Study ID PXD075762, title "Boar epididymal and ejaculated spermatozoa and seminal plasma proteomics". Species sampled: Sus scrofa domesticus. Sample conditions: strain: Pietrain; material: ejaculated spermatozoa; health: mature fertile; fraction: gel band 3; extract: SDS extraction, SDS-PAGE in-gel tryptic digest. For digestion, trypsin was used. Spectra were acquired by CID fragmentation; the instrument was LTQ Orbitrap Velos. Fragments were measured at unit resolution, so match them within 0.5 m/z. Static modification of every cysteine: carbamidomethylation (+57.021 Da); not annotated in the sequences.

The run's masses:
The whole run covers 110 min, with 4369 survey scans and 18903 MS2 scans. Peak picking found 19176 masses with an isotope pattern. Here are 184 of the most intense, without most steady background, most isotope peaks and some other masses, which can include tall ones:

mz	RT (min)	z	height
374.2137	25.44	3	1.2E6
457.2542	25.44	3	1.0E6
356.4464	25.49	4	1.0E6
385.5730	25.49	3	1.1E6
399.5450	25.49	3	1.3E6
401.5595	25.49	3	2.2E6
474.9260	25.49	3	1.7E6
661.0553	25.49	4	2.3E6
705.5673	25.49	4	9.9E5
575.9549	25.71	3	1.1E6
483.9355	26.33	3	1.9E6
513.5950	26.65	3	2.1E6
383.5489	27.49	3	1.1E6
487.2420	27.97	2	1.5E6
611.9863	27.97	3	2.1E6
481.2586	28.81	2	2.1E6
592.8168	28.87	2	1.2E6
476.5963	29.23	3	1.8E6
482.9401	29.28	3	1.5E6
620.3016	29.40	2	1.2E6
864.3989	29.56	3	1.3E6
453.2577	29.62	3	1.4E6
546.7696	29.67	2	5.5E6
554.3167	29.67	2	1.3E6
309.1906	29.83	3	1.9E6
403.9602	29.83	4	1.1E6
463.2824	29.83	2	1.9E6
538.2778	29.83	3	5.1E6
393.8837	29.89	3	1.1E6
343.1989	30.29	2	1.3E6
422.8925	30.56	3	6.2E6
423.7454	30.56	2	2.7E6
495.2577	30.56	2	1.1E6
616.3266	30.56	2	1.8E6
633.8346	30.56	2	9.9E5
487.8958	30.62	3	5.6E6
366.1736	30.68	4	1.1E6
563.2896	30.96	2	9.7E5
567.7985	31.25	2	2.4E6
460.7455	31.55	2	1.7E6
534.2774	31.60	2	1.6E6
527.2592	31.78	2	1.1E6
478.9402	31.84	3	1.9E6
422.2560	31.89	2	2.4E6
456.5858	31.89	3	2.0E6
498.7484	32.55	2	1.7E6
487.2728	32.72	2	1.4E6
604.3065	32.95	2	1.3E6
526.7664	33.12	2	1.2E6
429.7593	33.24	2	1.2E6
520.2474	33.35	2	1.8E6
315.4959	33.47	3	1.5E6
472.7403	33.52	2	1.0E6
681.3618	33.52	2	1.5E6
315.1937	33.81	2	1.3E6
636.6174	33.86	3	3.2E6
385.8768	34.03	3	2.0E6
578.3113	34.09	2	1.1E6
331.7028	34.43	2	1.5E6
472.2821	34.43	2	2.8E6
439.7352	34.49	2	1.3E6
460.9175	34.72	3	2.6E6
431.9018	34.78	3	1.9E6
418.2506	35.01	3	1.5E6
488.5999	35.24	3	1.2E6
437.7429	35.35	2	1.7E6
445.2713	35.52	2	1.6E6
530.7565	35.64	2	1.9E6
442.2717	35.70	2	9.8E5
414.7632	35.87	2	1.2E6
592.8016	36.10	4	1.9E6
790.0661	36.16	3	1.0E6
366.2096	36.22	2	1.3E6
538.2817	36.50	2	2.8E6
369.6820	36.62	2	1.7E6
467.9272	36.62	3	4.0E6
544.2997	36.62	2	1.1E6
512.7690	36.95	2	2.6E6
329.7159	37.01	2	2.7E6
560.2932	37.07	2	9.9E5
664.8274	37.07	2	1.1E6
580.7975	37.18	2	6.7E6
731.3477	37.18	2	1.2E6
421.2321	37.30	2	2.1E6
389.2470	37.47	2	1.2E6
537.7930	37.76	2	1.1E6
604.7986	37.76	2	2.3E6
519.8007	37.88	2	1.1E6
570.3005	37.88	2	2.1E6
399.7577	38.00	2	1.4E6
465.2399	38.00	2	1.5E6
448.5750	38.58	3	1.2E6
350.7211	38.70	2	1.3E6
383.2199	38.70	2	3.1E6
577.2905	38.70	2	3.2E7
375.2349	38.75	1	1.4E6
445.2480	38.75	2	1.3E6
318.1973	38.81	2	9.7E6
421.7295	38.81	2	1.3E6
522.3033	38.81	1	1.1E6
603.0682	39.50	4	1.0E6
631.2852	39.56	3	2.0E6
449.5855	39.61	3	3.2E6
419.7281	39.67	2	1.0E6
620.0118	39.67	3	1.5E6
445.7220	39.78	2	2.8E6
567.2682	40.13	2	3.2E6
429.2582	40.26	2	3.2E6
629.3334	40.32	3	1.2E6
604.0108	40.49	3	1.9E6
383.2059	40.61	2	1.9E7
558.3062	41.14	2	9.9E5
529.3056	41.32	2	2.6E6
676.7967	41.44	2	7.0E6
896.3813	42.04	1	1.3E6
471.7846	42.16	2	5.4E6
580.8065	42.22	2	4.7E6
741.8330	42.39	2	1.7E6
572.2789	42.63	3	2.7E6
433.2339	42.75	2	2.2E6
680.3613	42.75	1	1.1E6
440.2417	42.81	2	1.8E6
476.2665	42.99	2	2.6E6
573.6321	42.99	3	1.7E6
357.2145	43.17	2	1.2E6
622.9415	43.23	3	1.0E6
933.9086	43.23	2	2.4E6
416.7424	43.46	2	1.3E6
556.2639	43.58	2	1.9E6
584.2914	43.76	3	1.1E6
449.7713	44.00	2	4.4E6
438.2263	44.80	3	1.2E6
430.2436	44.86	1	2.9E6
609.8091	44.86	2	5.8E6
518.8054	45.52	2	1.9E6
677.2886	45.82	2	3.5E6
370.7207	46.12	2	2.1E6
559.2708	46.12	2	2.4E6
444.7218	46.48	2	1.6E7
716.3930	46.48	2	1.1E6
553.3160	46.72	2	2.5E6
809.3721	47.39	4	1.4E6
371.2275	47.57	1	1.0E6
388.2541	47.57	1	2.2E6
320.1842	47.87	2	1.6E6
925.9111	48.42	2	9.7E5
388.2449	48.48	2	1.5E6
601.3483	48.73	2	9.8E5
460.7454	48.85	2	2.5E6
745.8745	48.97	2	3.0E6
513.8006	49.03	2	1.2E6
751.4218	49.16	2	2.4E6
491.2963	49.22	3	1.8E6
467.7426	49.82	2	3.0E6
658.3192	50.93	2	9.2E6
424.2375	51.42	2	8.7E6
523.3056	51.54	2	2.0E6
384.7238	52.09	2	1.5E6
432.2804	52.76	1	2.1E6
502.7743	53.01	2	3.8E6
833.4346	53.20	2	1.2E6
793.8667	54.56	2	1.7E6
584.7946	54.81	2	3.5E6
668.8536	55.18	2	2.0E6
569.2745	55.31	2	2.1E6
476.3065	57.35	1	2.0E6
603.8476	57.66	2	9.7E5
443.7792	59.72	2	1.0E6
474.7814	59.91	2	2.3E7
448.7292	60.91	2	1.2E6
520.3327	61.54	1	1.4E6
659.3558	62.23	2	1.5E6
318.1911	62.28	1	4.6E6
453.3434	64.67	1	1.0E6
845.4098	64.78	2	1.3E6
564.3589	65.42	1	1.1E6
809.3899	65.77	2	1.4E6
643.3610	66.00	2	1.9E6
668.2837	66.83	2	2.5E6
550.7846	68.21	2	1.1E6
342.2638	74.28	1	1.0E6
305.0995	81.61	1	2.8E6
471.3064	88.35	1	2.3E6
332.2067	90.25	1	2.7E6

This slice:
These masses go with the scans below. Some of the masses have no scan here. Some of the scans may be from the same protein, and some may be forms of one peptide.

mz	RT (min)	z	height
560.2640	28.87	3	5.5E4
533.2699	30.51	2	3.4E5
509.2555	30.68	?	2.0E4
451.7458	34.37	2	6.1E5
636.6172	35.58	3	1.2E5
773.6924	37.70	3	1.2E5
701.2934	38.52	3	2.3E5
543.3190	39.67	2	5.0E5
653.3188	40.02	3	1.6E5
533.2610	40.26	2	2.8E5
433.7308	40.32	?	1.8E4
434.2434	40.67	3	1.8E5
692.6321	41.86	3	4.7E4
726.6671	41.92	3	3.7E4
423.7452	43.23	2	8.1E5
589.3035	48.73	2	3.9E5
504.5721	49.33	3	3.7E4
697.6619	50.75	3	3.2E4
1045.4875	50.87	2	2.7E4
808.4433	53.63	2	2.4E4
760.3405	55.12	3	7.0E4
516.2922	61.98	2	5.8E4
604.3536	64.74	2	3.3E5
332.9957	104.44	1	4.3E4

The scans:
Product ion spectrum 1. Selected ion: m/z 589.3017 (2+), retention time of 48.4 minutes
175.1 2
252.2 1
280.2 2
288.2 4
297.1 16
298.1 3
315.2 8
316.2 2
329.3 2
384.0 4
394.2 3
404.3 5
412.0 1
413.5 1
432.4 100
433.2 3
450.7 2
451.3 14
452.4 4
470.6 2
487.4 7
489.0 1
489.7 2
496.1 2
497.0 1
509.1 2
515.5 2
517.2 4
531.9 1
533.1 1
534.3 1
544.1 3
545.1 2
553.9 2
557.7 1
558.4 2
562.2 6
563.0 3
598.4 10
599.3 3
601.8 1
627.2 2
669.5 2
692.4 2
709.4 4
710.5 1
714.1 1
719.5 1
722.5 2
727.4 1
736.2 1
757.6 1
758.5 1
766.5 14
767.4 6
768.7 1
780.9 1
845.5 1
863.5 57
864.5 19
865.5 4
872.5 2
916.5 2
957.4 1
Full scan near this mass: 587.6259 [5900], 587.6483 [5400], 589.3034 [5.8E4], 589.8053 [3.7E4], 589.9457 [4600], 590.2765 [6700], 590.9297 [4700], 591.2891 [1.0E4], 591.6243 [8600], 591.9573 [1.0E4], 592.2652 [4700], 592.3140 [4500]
Marked peaks:
175.1: y1 +R
288.2: y2 +L
451.3: y3 +Y
598.4: y4 +F
766.5: y6 +PA
863.5: y7 +P
432.4: y7(2+)
315.2: b3 +EGQ
297.1: b3-H2O
394.2: b4-H2O
562.2: b6-H2O
709.4: b7-H2O
872.5: b8-H2O
452.4: y3 13C
599.3: y4 13C
710.5: b7-H2O 13C
767.4: y6 13C
864.5: y7 13C
Proposed sequence: EGQPPAFYLR [0.99]

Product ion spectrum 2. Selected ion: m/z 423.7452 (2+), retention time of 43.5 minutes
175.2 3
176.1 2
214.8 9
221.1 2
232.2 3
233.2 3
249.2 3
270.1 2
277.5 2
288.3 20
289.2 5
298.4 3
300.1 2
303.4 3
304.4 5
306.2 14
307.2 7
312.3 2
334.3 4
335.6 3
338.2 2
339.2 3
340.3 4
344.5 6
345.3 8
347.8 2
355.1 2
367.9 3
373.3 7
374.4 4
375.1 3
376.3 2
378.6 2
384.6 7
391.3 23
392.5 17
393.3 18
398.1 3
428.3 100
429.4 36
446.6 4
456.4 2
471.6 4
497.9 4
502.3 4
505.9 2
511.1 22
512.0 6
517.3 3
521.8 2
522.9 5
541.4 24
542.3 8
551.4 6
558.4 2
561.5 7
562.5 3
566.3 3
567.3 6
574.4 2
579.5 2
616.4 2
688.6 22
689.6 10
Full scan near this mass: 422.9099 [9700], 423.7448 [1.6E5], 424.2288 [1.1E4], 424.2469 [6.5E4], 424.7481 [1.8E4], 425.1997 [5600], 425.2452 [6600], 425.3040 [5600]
Marked peaks:
175.2: y1 +R
232.2: y2 +G
428.3: y4 +PV
214.8: y4(2+)
541.4: y5 +L
688.6: y6 +F
306.2: b3 +GTF
288.3: b3-H2O
391.3: a4
429.4: y4 13C
542.3: y5 13C
689.6: y6 13C
Proposed sequence: GTFLPVGR [0.95]

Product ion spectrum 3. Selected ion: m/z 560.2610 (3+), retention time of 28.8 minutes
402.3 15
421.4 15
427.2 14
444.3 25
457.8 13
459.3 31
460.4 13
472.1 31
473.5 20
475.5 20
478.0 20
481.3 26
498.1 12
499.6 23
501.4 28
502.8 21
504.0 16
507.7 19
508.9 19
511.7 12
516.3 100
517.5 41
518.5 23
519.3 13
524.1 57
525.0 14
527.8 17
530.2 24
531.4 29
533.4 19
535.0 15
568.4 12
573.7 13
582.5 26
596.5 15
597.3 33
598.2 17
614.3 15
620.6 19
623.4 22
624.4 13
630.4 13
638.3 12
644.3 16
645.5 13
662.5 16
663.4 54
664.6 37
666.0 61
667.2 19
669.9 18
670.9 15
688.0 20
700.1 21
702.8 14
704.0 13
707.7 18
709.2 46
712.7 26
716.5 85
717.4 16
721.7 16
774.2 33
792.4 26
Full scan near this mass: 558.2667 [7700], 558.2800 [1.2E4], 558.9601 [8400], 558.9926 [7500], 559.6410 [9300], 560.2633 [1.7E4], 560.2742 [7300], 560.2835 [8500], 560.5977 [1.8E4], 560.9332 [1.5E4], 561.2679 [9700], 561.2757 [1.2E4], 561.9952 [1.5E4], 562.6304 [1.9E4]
Marked peaks:
402.3: y3 +LNR
459.3: y4 +G
516.3: y5 +G
663.4: y6 +F
792.4: y7 +E
533.4: y9(2+) +LC
597.3: y10(2+) +K
666.0: y11(2+) +H
716.5: y12(2+) +T
614.3: b5
582.5: b9(2+)
444.3: b7(2+) or y11(3+)
460.4: y4 13C
Proposed sequence: SCTHKLCEFGGLNR [0.90]

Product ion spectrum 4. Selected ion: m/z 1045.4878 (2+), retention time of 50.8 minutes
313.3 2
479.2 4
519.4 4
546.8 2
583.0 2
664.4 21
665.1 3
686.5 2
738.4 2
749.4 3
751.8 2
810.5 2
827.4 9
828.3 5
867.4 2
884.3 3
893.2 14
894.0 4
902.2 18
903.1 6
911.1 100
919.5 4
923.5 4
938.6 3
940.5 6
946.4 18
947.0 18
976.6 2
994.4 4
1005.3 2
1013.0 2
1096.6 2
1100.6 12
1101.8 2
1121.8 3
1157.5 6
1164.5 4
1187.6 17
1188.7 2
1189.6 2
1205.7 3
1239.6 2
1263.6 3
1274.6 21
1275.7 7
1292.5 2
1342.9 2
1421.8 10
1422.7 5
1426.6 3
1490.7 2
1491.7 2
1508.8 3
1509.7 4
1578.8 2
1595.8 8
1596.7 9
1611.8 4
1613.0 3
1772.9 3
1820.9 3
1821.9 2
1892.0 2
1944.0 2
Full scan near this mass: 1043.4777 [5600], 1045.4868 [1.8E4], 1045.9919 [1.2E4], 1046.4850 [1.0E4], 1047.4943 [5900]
Marked peaks:
479.2: y4
664.4: y6 +GQ
827.4: y7 +Y
940.5: y8 +L
1100.6: y9 +C
1187.6: y10 +S
1274.6: y11 +S
1421.8: y12 +F
1508.8: y13 +S
1595.8: y14 +S
1820.9: y16 +PQ
911.1: y16(2+)
1892.0: y17 +A
946.4: y17(2+)
1263.6: b12
1611.8: b15 +YGQ
1944.0: b18 +CAT
923.5: y8-NH3
1490.7: y13-H2O
1578.8: y14-NH3
902.2: y16-H2O(2+)
828.3: y7 13C
1101.8: y9 13C
1188.7: y10 13C
1275.7: y11 13C
1422.7: y12 13C
1596.7: y14 13C
1613.0: b15 13C
1821.9: y16 13C
Proposed sequence: VVAPQSSFSSCLYGQCATK [0.99]

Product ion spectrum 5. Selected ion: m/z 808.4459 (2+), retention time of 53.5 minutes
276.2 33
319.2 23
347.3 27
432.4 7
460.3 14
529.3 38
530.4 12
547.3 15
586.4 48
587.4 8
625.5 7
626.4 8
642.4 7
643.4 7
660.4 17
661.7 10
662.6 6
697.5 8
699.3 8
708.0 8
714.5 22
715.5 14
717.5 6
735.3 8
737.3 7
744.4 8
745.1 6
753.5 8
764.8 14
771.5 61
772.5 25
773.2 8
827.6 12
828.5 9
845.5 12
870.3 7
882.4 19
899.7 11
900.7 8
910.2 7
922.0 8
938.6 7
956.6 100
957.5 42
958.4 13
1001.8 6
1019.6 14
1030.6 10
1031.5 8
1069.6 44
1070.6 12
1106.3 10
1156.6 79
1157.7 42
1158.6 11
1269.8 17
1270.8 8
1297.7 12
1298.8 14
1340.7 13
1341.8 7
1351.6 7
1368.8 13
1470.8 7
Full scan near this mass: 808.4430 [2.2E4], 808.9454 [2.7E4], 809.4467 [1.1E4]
Marked peaks:
586.4: y6
714.5: y7 +Q
771.5: y8 +G
899.7: y9 +Q
956.6: y10 +G
1069.6: y11 +L
1156.6: y12 +S
1269.8: y13 +I
1340.7: y14 +A
276.2: b2 +FQ
347.3: b3 +A
460.3: b4 +I
547.3: b5 +S
660.4: b6 +L
717.5: b7 +G
845.5: b8 +Q
1030.6: b10 +GQ
1297.7: b13 +GPI
1368.8: b14 +A
697.5: y7-NH3
753.5: y8-H2O
938.6: y10-H2O
626.4: y13-H2O(2+)
642.4: b6-H2O
643.4: b6-NH3
699.3: b7-H2O
1351.6: b14-NH3
319.2: y3 or a3
529.3: y5 or b5-H2O
587.4: y6 13C
715.5: y7 13C
772.5: y8 13C
957.5: y10 13C
1157.7: y12 13C
1270.8: y13 13C
1341.8: y14 13C
Proposed sequence: FQAISLGQGQGPIATK [0.99]

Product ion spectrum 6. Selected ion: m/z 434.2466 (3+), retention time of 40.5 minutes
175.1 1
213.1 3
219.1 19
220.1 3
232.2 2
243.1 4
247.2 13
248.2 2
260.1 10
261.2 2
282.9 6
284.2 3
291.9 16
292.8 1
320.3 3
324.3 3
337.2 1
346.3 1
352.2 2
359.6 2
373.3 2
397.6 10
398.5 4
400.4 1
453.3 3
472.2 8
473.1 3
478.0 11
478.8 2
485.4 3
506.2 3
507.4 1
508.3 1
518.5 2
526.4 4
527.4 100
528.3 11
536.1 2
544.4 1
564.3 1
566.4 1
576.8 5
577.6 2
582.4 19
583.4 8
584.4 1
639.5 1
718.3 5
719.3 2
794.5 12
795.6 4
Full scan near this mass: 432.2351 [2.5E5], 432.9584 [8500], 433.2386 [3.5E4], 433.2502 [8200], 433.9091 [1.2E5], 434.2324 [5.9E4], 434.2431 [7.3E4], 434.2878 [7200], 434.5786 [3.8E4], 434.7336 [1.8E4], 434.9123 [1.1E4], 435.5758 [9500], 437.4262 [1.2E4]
Marked peaks: none made
Proposed sequence: not identified

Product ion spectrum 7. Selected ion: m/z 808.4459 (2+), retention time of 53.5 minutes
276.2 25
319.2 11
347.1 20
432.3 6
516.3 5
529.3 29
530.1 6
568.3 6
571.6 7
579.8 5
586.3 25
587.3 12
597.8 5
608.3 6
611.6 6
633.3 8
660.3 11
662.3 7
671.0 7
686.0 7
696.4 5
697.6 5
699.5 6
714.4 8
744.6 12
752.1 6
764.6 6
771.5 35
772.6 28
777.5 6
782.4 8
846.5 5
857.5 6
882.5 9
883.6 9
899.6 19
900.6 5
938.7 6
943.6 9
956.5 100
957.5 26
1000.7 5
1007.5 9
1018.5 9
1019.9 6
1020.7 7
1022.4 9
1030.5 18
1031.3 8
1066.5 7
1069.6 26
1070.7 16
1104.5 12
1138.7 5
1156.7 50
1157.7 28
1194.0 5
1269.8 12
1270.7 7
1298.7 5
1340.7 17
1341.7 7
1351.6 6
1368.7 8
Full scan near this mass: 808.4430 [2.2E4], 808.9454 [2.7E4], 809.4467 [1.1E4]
Same precursor as scan 5 and at about the same time. The peaks in common include scan 5's y7, y8, y9, y10, y11, y12, y13 and y14.
Marked peaks:
319.2: y3 +ATK
586.3: y6 +GPI
714.4: y7 +Q
771.5: y8 +G
899.6: y9 +Q
956.5: y10 +G
1069.6: y11 +L
1156.7: y12 +S
1269.8: y13 +I
1340.7: y14 +A
671.0: y14(2+)
276.2: b2 +FQ
347.1: b3 +A
660.3: b6 +ISL
1030.5: b10
1368.7: b14
568.3: y6-H2O
696.4: y7-H2O
882.5: y9-NH3
1138.7: y12-H2O
699.5: b7-H2O
1351.6: b14-NH3
529.3: y5 or b5-H2O
587.3: y6 13C
900.6: y9 13C
957.5: y10 13C
1070.7: y11 13C
1157.7: y12 13C
1270.7: y13 13C
1341.7: y14 13C
Proposed sequence: FQAISLGQGQGPIATK [0.99]

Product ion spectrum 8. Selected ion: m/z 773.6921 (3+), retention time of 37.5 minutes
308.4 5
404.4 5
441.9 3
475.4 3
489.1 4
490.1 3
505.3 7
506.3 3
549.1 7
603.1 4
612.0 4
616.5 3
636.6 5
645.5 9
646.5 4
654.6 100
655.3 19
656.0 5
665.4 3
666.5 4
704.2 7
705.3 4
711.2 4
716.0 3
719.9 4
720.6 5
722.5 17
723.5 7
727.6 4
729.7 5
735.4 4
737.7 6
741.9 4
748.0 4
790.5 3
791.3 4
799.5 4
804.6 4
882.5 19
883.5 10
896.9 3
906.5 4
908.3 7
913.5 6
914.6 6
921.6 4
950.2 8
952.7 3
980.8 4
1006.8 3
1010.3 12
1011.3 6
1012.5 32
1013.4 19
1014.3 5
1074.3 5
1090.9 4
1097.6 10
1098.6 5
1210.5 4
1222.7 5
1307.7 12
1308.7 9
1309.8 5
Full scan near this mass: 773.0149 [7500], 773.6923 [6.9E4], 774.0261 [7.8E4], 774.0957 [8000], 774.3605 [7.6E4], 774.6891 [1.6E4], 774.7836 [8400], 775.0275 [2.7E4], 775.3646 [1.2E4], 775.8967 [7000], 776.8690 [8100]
Marked peaks:
404.4: y3 +TQR
505.3: y4 +T
665.4: y5 +C
722.5: y6 +G
882.5: y7 +C
1097.6: y9 +SQ
1307.7: y11 +PL
654.6: y11(2+)
906.5: y16(2+)
950.2: y17(2+) +S
1006.8: y18(2+) +L
308.4: b3 +GHI
666.5: b7
913.5: b9 +SC
1012.5: b10 +V
1222.7: b12 +PL
612.0: b12(2+)
799.5: b15(2+) +SQC
645.5: y11-H2O(2+)
723.5: y6 13C
883.5: y7 13C
1013.4: b10 13C
1098.6: y9 13C
1308.7: y11 13C
Proposed sequence: GHILSGTSCVPLSQCGCTTQR [0.99]

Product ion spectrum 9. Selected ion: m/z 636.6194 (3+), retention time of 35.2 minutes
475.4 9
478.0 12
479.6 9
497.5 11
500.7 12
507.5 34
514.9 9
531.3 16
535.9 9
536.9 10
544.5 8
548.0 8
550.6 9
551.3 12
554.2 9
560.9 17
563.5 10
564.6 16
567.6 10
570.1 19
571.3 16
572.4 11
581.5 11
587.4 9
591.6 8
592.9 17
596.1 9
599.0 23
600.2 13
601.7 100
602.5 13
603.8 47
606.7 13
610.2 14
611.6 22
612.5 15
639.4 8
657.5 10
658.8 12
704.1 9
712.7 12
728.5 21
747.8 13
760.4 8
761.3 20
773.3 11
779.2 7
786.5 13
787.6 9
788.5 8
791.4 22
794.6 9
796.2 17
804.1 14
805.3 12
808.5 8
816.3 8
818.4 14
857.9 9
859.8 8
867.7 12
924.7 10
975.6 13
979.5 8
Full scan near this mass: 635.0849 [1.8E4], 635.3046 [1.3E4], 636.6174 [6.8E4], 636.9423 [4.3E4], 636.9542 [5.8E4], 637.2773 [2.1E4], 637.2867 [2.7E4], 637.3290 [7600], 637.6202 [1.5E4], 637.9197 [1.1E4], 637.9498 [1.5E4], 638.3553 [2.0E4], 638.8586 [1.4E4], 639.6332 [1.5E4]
Marked peaks: none made
Proposed sequence: unassigned

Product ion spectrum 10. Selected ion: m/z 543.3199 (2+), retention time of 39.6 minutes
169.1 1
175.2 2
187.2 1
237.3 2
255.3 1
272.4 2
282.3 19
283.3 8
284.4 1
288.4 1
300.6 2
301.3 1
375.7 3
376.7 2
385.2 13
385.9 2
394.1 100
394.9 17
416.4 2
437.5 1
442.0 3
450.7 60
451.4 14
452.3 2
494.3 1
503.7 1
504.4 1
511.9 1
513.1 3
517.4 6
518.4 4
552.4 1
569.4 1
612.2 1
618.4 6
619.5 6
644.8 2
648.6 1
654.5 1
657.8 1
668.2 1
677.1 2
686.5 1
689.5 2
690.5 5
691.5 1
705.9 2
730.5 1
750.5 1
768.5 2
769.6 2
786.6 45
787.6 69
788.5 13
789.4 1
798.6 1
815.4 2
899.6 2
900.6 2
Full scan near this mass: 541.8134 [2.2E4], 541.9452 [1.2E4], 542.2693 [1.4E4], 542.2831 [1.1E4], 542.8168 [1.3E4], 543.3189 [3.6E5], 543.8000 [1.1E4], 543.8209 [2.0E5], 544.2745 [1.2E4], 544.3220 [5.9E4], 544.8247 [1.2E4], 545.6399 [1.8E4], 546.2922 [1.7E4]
Marked peaks:
517.4: y4
618.4: y5 +T
689.5: y6 +A
786.6: y7 +P
394.1: y7(2+)
450.7: y8(2+) +L
769.6: y7-NH3
282.3: b3-H2O
451.4: b5-NH3
272.4: a3
385.2: y7-H2O(2+) or y7-NH3(2+)
452.3: b5-NH3 13C
Proposed sequence: VSLPATTQIR [0.99]

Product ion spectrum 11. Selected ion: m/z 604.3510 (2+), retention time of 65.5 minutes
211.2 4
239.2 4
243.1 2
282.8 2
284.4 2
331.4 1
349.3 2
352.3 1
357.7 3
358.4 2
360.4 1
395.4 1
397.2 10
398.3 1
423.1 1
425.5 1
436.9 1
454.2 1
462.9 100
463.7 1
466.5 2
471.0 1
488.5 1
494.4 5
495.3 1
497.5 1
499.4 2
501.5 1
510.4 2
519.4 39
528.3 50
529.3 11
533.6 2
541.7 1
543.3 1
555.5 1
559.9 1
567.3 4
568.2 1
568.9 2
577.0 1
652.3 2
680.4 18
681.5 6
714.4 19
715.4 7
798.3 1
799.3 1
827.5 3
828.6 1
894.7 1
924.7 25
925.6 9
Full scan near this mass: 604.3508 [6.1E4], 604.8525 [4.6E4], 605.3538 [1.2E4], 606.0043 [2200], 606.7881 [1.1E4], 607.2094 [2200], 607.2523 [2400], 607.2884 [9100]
Marked peaks:
528.3: y5
714.4: y6 +W
357.7: y6(2+)
827.5: y7 +L
924.7: y8 +P
462.9: y8(2+)
519.4: y9(2+) +L
494.4: b5
680.4: b6 +W
466.5: a5
495.3: b5 13C
529.3: y5 13C
681.5: b6 13C
715.4: y6 13C
828.6: y7 13C
925.6: y8 13C
Proposed sequence: VALPLWPAQGR [0.99]

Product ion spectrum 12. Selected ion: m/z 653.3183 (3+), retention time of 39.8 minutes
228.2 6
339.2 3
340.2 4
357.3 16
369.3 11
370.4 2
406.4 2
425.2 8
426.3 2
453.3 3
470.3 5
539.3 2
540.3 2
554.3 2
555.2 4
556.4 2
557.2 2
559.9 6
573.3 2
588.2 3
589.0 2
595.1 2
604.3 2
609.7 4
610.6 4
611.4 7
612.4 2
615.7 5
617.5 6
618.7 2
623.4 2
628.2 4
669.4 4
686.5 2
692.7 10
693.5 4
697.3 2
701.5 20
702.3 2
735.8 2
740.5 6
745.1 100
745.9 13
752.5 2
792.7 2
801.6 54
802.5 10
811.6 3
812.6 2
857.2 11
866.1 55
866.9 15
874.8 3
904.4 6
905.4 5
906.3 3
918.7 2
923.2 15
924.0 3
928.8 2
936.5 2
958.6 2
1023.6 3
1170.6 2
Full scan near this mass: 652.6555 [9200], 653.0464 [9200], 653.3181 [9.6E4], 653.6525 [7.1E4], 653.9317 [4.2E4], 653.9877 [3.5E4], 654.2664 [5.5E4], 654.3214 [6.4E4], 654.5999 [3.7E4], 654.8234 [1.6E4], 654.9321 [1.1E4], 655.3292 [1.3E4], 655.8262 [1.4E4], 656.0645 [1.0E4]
Marked peaks:
369.3: y3 +PPR
611.4: y6 +GGK
740.5: y7 +E
811.6: y8 +A
958.6: y9 +F
559.9: y10(2+) +C
588.2: y11(2+) +G
701.5: y13(2+) +EP
745.1: y14(2+) +S
801.6: y15(2+) +L
866.1: y16(2+) +E
923.2: y17(2+) +N
228.2: b2 +IN
357.3: b3 +E
470.3: b4 +L
557.2: b5 +S
686.5: b6 +E
692.7: y13-H2O(2+)
857.2: y16-H2O(2+)
339.2: b3-H2O
340.2: b3-NH3
453.3: b4-NH3
540.3: b5-NH3
669.4: b6-NH3
370.4: y3 13C
612.4: y6 13C
812.6: y8 13C
Proposed sequence: INELSEPGCFAEGGKPPR [0.99]

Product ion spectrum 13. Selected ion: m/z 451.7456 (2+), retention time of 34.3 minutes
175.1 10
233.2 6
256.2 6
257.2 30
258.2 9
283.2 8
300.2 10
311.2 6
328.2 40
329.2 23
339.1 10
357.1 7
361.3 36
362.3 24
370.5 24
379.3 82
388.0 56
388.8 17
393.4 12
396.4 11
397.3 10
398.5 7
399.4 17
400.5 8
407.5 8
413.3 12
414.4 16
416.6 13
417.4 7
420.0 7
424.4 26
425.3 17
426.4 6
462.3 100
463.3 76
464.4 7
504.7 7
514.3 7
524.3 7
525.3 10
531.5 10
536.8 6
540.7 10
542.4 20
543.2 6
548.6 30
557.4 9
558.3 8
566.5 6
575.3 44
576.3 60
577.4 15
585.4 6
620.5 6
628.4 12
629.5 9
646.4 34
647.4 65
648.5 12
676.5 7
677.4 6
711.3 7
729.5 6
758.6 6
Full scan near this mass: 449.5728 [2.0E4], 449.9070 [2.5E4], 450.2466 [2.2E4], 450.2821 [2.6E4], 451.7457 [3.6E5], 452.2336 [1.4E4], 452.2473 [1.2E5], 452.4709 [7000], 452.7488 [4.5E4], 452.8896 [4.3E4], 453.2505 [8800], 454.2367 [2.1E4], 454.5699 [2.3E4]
Marked peaks:
175.1: y1 +R
361.3: y2 +W
462.3: y3 +T
575.3: y4 +L
646.4: y5 +A
388.0: y6(2+) +Q
257.2: b3 +AGQ
328.2: b4 +A
542.4: b6 +LT
628.4: y5-H2O
311.2: b4-NH3
424.4: b5-NH3
524.3: b6-H2O
525.3: b6-NH3
711.3: b7-NH3
300.2: a4
413.3: a5
543.2: b6 13C
Proposed sequence: AGQALTWR [0.99]

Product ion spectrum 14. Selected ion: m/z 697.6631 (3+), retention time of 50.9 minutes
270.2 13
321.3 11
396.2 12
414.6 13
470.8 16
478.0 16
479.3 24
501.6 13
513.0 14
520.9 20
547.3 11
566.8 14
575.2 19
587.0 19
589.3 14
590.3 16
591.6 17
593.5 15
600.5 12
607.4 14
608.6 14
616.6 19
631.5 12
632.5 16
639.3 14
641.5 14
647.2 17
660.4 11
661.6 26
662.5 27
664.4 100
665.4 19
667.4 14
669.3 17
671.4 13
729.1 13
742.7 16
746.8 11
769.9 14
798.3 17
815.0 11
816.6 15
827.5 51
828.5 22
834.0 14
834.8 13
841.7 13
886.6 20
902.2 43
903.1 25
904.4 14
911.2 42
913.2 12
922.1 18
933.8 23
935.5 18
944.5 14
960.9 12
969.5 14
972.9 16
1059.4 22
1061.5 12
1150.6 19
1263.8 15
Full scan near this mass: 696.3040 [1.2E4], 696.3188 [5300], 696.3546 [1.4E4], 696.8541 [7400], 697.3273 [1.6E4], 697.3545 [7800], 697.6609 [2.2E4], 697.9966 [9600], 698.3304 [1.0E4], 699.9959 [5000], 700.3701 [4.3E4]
Marked peaks:
479.3: y4
607.4: y5 +Q
664.4: y6 +G
827.5: y7 +Y
911.2: y16(2+)
270.2: b3 +VVA
669.3: b7
816.6: b8 +F
1150.6: b11 +SSC
1263.8: b12 +L
632.5: b12(2+)
742.7: b14(2+) +YG
886.6: b16(2+) +QC
922.1: b17(2+) +A
590.3: y5-NH3
902.2: y16-H2O(2+)
913.2: b17-H2O(2+)
665.4: y6 13C
828.5: y7 13C
Proposed sequence: VVAPQSSFSSCLYGQCATK as its M+1 isotope [0.99]

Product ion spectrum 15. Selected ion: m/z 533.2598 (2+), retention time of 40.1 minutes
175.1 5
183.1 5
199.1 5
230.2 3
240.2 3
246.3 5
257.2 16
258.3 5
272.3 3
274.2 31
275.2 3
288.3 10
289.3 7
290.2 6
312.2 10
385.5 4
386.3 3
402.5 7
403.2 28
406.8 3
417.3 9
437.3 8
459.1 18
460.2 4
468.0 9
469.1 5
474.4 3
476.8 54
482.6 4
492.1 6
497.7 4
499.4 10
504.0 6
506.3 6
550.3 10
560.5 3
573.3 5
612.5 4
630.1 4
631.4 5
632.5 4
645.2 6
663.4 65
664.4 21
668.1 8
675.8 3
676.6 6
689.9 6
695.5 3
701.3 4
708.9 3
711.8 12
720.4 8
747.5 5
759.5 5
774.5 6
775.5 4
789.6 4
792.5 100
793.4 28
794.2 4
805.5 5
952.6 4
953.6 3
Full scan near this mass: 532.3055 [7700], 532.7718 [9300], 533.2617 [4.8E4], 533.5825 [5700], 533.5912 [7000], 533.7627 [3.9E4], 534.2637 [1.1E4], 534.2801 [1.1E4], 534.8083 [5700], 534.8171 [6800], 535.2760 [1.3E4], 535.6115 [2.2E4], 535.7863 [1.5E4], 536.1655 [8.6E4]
Relative to scan 3, the neutral mass is about 613.26 Da lighter. The peaks in common include that scan's y4, y6 and y7.
Marked peaks:
459.1: y4
230.2: y4(2+)
663.4: y6 +FG
792.5: y7 +E
952.6: y8 +C
476.8: y8(2+)
274.2: b2 +LC
403.2: b3 +E
550.3: b4 +F
664.4: b6 +GG
272.3: y2-NH3
499.4: y5-NH3
774.5: y7-H2O
468.0: y8-H2O(2+)
257.2: b2-NH3
759.5: b7-H2O
246.3: a2
460.2: y4 13C
793.4: y7 13C
Proposed sequence: LCEFGGLNR [0.99]

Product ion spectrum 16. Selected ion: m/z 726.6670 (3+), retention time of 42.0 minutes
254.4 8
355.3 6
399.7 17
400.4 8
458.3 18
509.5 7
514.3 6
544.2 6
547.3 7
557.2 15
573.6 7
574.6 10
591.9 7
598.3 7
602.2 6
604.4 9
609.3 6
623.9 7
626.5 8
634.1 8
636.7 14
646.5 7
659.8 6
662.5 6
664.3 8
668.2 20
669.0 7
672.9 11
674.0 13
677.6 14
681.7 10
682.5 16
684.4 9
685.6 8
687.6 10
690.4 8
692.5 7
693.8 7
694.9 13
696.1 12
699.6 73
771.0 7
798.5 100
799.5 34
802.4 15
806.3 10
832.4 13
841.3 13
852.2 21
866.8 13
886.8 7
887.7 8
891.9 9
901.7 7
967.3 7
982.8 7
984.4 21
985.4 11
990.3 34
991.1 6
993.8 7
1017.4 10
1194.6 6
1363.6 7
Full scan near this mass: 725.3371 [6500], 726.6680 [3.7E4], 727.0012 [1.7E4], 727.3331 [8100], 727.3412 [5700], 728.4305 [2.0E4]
Marked peaks:
458.3: y4
798.5: y7 +PQD
399.7: y7(2+)
984.4: y8 +W
646.5: y10(2+) +M[Oxidation]C
802.4: y13(2+) +PSQ
866.8: y14(2+) +K
990.3: y16(2+) +SC
1194.6: b10
557.2: b5-H2O
1363.6: b11-NH3
852.2: b14-H2O(2+)
547.3: a5
684.4: y6-NH3 or y17(3+)
799.5: y7 13C
985.4: y8 13C
Proposed sequence: QASCKPSQM[Oxidation]CWPQDGLIR [0.90]

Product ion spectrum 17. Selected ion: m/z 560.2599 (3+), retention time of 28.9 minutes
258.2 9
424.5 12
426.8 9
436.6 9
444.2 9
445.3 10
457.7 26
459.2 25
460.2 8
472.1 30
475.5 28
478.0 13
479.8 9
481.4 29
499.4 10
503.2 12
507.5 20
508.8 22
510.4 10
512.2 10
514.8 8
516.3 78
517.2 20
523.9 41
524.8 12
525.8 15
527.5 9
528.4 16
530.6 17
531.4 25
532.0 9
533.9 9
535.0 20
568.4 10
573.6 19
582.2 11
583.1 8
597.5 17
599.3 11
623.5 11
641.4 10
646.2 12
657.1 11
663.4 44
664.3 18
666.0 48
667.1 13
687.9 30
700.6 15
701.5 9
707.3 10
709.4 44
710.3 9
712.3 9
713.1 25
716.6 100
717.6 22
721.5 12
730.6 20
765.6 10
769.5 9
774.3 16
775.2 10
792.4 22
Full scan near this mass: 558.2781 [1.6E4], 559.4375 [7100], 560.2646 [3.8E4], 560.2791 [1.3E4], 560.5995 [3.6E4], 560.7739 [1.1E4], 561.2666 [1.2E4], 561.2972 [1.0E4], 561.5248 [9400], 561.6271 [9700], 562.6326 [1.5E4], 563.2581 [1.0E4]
The same precursor as scan 3 and at about the same time. Shared peaks include scan 3's y4, y5, y6, y7, y10(2+), y11(2+) and y12(2+).
Marked peaks:
459.2: y4
516.3: y5 +G
663.4: y6 +F
792.4: y7 +E
597.5: y10(2+) +KLC
666.0: y11(2+) +H
716.6: y12(2+) +T
508.8: b8(2+)
709.4: b6-H2O
444.2: b7(2+) or y11(3+)
460.2: y4 13C
517.2: y5 13C
664.3: y6 13C
710.3: b6-H2O 13C
Proposed sequence: SCTHKLCEFGGLNR [0.90]

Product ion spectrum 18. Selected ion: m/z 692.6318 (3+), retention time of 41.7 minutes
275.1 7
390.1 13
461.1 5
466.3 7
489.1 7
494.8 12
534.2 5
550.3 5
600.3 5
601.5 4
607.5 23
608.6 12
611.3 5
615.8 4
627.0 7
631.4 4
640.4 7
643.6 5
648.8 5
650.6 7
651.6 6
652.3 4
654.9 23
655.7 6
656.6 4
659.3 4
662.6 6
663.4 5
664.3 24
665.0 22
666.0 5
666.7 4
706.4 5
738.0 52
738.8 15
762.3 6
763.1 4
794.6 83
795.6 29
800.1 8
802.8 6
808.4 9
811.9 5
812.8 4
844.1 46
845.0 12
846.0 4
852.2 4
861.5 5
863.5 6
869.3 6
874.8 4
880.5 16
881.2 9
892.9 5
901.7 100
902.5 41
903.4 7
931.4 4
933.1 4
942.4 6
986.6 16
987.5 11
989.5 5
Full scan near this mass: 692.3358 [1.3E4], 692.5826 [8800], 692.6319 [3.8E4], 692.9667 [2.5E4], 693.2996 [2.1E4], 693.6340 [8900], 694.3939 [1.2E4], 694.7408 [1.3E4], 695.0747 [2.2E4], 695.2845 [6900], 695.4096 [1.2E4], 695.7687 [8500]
Marked peaks:
600.3: y4
931.4: y7 +PFS
494.8: y8(2+) +G
607.5: y10(2+) +PQ
664.3: y11(2+) +N
738.0: y12(2+) +M[Oxidation]
794.6: y13(2+) +L
844.1: y14(2+) +V
901.7: y15(2+) +D
654.9: y16(3+) +C
275.1: b2 +NC
390.1: b3 +D
489.1: b4 +V
863.5: b7 +LM[Oxidation]N
Proposed sequence: NCDVLM[Oxidation]NPQGPFSQCHR [0.99]

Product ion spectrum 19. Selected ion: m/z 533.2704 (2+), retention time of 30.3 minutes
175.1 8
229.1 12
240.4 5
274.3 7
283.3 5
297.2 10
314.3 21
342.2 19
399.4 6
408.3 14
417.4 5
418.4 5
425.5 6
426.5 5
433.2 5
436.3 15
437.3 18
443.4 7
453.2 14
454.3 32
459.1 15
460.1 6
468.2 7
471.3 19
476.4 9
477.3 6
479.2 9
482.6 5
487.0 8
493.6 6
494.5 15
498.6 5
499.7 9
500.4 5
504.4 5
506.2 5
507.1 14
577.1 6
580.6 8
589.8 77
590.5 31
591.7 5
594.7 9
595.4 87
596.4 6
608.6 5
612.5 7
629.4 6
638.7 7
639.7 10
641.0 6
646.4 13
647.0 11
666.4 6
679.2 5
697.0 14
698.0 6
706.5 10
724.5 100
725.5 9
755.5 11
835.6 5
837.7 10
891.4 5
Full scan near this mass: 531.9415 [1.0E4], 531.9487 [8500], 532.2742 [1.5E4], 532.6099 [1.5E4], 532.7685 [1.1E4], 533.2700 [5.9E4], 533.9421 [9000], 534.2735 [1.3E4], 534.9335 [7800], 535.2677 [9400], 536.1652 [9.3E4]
Marked peaks:
175.1: y1 +R
274.3: y2 +V
437.3: y3 +Y
595.4: y5 +AS
724.5: y6 +E
837.7: y7 +L
476.4: y8(2+) +N
229.1: b3 +GGN
342.2: b4 +L
471.3: b5 +E
629.4: b7 +AS
891.4: b9 +YV
706.5: y6-H2O
453.2: b5-H2O
454.3: b5-NH3
314.3: a4
596.4: y5 13C
725.5: y6 13C
Proposed sequence: GGNLEASYVR [0.99]

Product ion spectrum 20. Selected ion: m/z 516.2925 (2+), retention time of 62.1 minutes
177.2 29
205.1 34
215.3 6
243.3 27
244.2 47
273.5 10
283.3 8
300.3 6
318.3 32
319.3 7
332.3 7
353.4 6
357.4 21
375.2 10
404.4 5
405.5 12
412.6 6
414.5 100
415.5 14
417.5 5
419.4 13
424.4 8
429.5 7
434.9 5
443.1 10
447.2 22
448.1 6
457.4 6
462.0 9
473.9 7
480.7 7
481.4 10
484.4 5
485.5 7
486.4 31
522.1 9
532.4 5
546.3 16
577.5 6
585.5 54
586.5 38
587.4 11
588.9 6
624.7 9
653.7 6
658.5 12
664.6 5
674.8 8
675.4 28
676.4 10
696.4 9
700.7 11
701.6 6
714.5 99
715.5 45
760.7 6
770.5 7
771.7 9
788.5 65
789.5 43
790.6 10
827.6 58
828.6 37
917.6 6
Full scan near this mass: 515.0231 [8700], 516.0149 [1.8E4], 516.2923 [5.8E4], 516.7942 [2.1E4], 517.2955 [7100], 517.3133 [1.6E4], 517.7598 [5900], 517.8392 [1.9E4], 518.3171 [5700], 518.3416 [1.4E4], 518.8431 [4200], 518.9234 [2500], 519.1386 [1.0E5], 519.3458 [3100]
Marked peaks:
244.2: y2 +PK
357.4: y3 +I
486.4: y4 +E
585.5: y5 +V
714.5: y6 +E
827.6: y7 +L
414.5: y7(2+)
205.1: b2 +GF
318.3: b3 +L
447.2: b4 +E
546.3: b5 +V
675.4: b6 +E
788.5: b7 +I
696.4: y6-H2O
300.3: b3-H2O
770.5: b7-H2O
177.2: a2
448.1: b4 13C
676.4: b6 13C
715.5: y6 13C
789.5: b7 13C
828.6: y7 13C
Proposed sequence: GFLEVEIPK [0.99]

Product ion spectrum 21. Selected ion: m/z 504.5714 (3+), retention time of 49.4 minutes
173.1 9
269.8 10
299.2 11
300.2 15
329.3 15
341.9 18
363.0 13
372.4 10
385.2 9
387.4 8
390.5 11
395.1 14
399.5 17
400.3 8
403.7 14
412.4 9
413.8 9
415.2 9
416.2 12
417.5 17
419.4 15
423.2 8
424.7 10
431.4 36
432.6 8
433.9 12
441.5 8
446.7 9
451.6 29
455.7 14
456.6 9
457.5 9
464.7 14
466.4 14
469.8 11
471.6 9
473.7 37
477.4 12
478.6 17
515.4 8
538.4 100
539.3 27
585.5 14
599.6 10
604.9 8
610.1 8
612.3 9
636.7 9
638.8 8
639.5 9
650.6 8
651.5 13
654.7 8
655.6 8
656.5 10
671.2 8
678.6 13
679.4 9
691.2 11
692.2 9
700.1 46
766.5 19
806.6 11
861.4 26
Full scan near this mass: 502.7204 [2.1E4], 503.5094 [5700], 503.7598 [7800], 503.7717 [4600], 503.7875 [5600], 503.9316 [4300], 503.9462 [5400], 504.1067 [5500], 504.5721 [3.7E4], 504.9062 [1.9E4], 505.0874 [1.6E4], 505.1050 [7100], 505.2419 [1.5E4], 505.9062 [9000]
Marked peaks:
538.4: y4
651.5: y5 +L
766.5: y6 +D
700.1: y11(2+)
300.2: b5(2+)
861.4: b7 +M[Oxidation]D
431.4: b7(2+)
610.1: b10(2+) +LPF
539.3: y4 13C
Proposed sequence: ICHSTM[Oxidation]DLPFFK [0.80]

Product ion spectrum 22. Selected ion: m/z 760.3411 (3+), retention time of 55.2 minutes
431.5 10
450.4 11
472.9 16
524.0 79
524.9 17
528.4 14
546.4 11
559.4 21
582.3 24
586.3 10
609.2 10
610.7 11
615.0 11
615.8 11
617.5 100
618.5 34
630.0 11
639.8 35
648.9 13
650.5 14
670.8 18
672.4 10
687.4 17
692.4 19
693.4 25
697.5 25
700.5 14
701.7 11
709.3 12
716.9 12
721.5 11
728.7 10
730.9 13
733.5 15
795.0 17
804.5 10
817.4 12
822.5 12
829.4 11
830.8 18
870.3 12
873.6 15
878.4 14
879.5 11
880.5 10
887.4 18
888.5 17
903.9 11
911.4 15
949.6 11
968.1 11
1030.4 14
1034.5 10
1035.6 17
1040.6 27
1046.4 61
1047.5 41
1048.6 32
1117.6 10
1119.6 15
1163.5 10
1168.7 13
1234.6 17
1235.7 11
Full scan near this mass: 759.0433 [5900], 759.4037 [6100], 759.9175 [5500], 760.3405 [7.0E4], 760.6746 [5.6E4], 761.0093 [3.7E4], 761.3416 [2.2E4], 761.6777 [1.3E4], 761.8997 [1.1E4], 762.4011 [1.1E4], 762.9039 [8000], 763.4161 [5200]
Marked peaks:
692.4: y6
878.4: y7 +W
949.6: y8 +A
1046.4: y9 +P
524.0: y9(2+)
1117.6: y10 +A
559.4: y10(2+)
1040.6: y18(2+)
887.4: b8
1034.5: b9 +F
617.5: b11(2+) or b5
1047.5: y9 13C
Proposed sequence: AQEQCQAAFQAPAWANCATR [0.90]

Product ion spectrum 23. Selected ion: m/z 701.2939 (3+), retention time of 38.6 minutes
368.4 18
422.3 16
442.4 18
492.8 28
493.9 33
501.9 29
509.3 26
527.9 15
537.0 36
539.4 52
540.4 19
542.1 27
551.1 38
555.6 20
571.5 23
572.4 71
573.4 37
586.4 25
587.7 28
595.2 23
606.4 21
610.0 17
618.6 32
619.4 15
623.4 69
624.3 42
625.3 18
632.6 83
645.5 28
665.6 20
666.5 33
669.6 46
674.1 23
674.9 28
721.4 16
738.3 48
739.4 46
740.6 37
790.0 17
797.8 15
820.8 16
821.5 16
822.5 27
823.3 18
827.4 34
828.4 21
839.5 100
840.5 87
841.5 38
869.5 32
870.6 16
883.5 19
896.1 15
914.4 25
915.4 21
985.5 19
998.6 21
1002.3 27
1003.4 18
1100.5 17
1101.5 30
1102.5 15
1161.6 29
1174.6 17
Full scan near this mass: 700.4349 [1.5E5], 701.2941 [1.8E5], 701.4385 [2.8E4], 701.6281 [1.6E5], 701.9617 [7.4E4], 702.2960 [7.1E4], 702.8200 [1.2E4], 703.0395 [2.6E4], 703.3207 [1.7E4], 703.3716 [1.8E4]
Marked peaks:
422.3: y3 +CSR
509.3: y4 +S
623.4: y5 +N
738.3: y6 +D
839.5: y7 +T
1002.3: y8 +Y
501.9: y8(2+)
827.4: b8
914.4: b9 +S
1100.5: b10 +W
551.1: b10(2+)
632.6: b11(2+) +Y
797.8: b14(2+) +TDN
606.4: y5-NH3
721.4: y6-NH3
822.5: y7-NH3
985.5: y8-NH3
674.1: b12-H2O(2+)
823.3: y7-NH3 13C
828.4: b8 13C
1003.4: y8 13C
Proposed sequence: GSYHPVGESWYTDNSCSR [0.99]

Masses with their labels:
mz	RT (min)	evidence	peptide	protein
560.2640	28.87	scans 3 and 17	SCTHKLCEFGGLNR	ZAN
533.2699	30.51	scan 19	GGNLEASYVR	ZAN
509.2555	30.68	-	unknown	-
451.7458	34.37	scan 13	AGQALTWR	ZAN
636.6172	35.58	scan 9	unknown	-
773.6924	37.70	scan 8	GHILSGTSCVPLSQCGCTTQR	ZAN
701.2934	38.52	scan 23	GSYHPVGESWYTDNSCSR	ZAN
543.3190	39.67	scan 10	VSLPATTQIR	ZAN
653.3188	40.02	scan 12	INELSEPGCFAEGGKPPR	ZAN
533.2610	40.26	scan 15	LCEFGGLNR	ZAN
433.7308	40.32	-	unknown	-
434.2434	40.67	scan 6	unknown	-
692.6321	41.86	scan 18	NCDVLM[Oxidation]NPQGPFSQCHR	ZAN
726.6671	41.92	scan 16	QASCKPSQM[Oxidation]CWPQDGLIR	ZAN
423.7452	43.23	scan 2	GTFLPVGR	ZAN
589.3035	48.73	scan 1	EGQPPAFYLR	ZAN
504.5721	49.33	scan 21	ICHSTM[Oxidation]DLPFFK (uncertain)	ZAN, if the peptide is right
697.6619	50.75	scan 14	VVAPQSSFSSCLYGQCATK as its M+1 isotope	ZAN
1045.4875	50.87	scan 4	VVAPQSSFSSCLYGQCATK	ZAN
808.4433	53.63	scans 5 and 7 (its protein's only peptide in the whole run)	FQAISLGQGQGPIATK	Dynein axonemal heavy chain 12 (A0A4X1VFA5) (rests on one peptide)
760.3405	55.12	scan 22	AQEQCQAAFQAPAWANCATR	ZAN
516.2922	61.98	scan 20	GFLEVEIPK	ZAN
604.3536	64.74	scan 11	VALPLWPAQGR	ZAN
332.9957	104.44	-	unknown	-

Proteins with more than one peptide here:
- Scans 1, 2, 3, 4, 8, 10, 11, 12, 13, 14, 15, 16, 17, 18, 19, 20, 22 and 23: 16 peptides of Zonadhesin (ZAN, Q28983). These scans cover residues 1235-1244, 1270-1280, 1355-1372, 1385-1420, 1440-1447, 1497-1535, 1549-1566, 1624-1633, 1658-1667, 1694-1702, 1777-1796, 1805-1818 and 1914-1921 of its 2476 residues. Scan 21 may belong here too.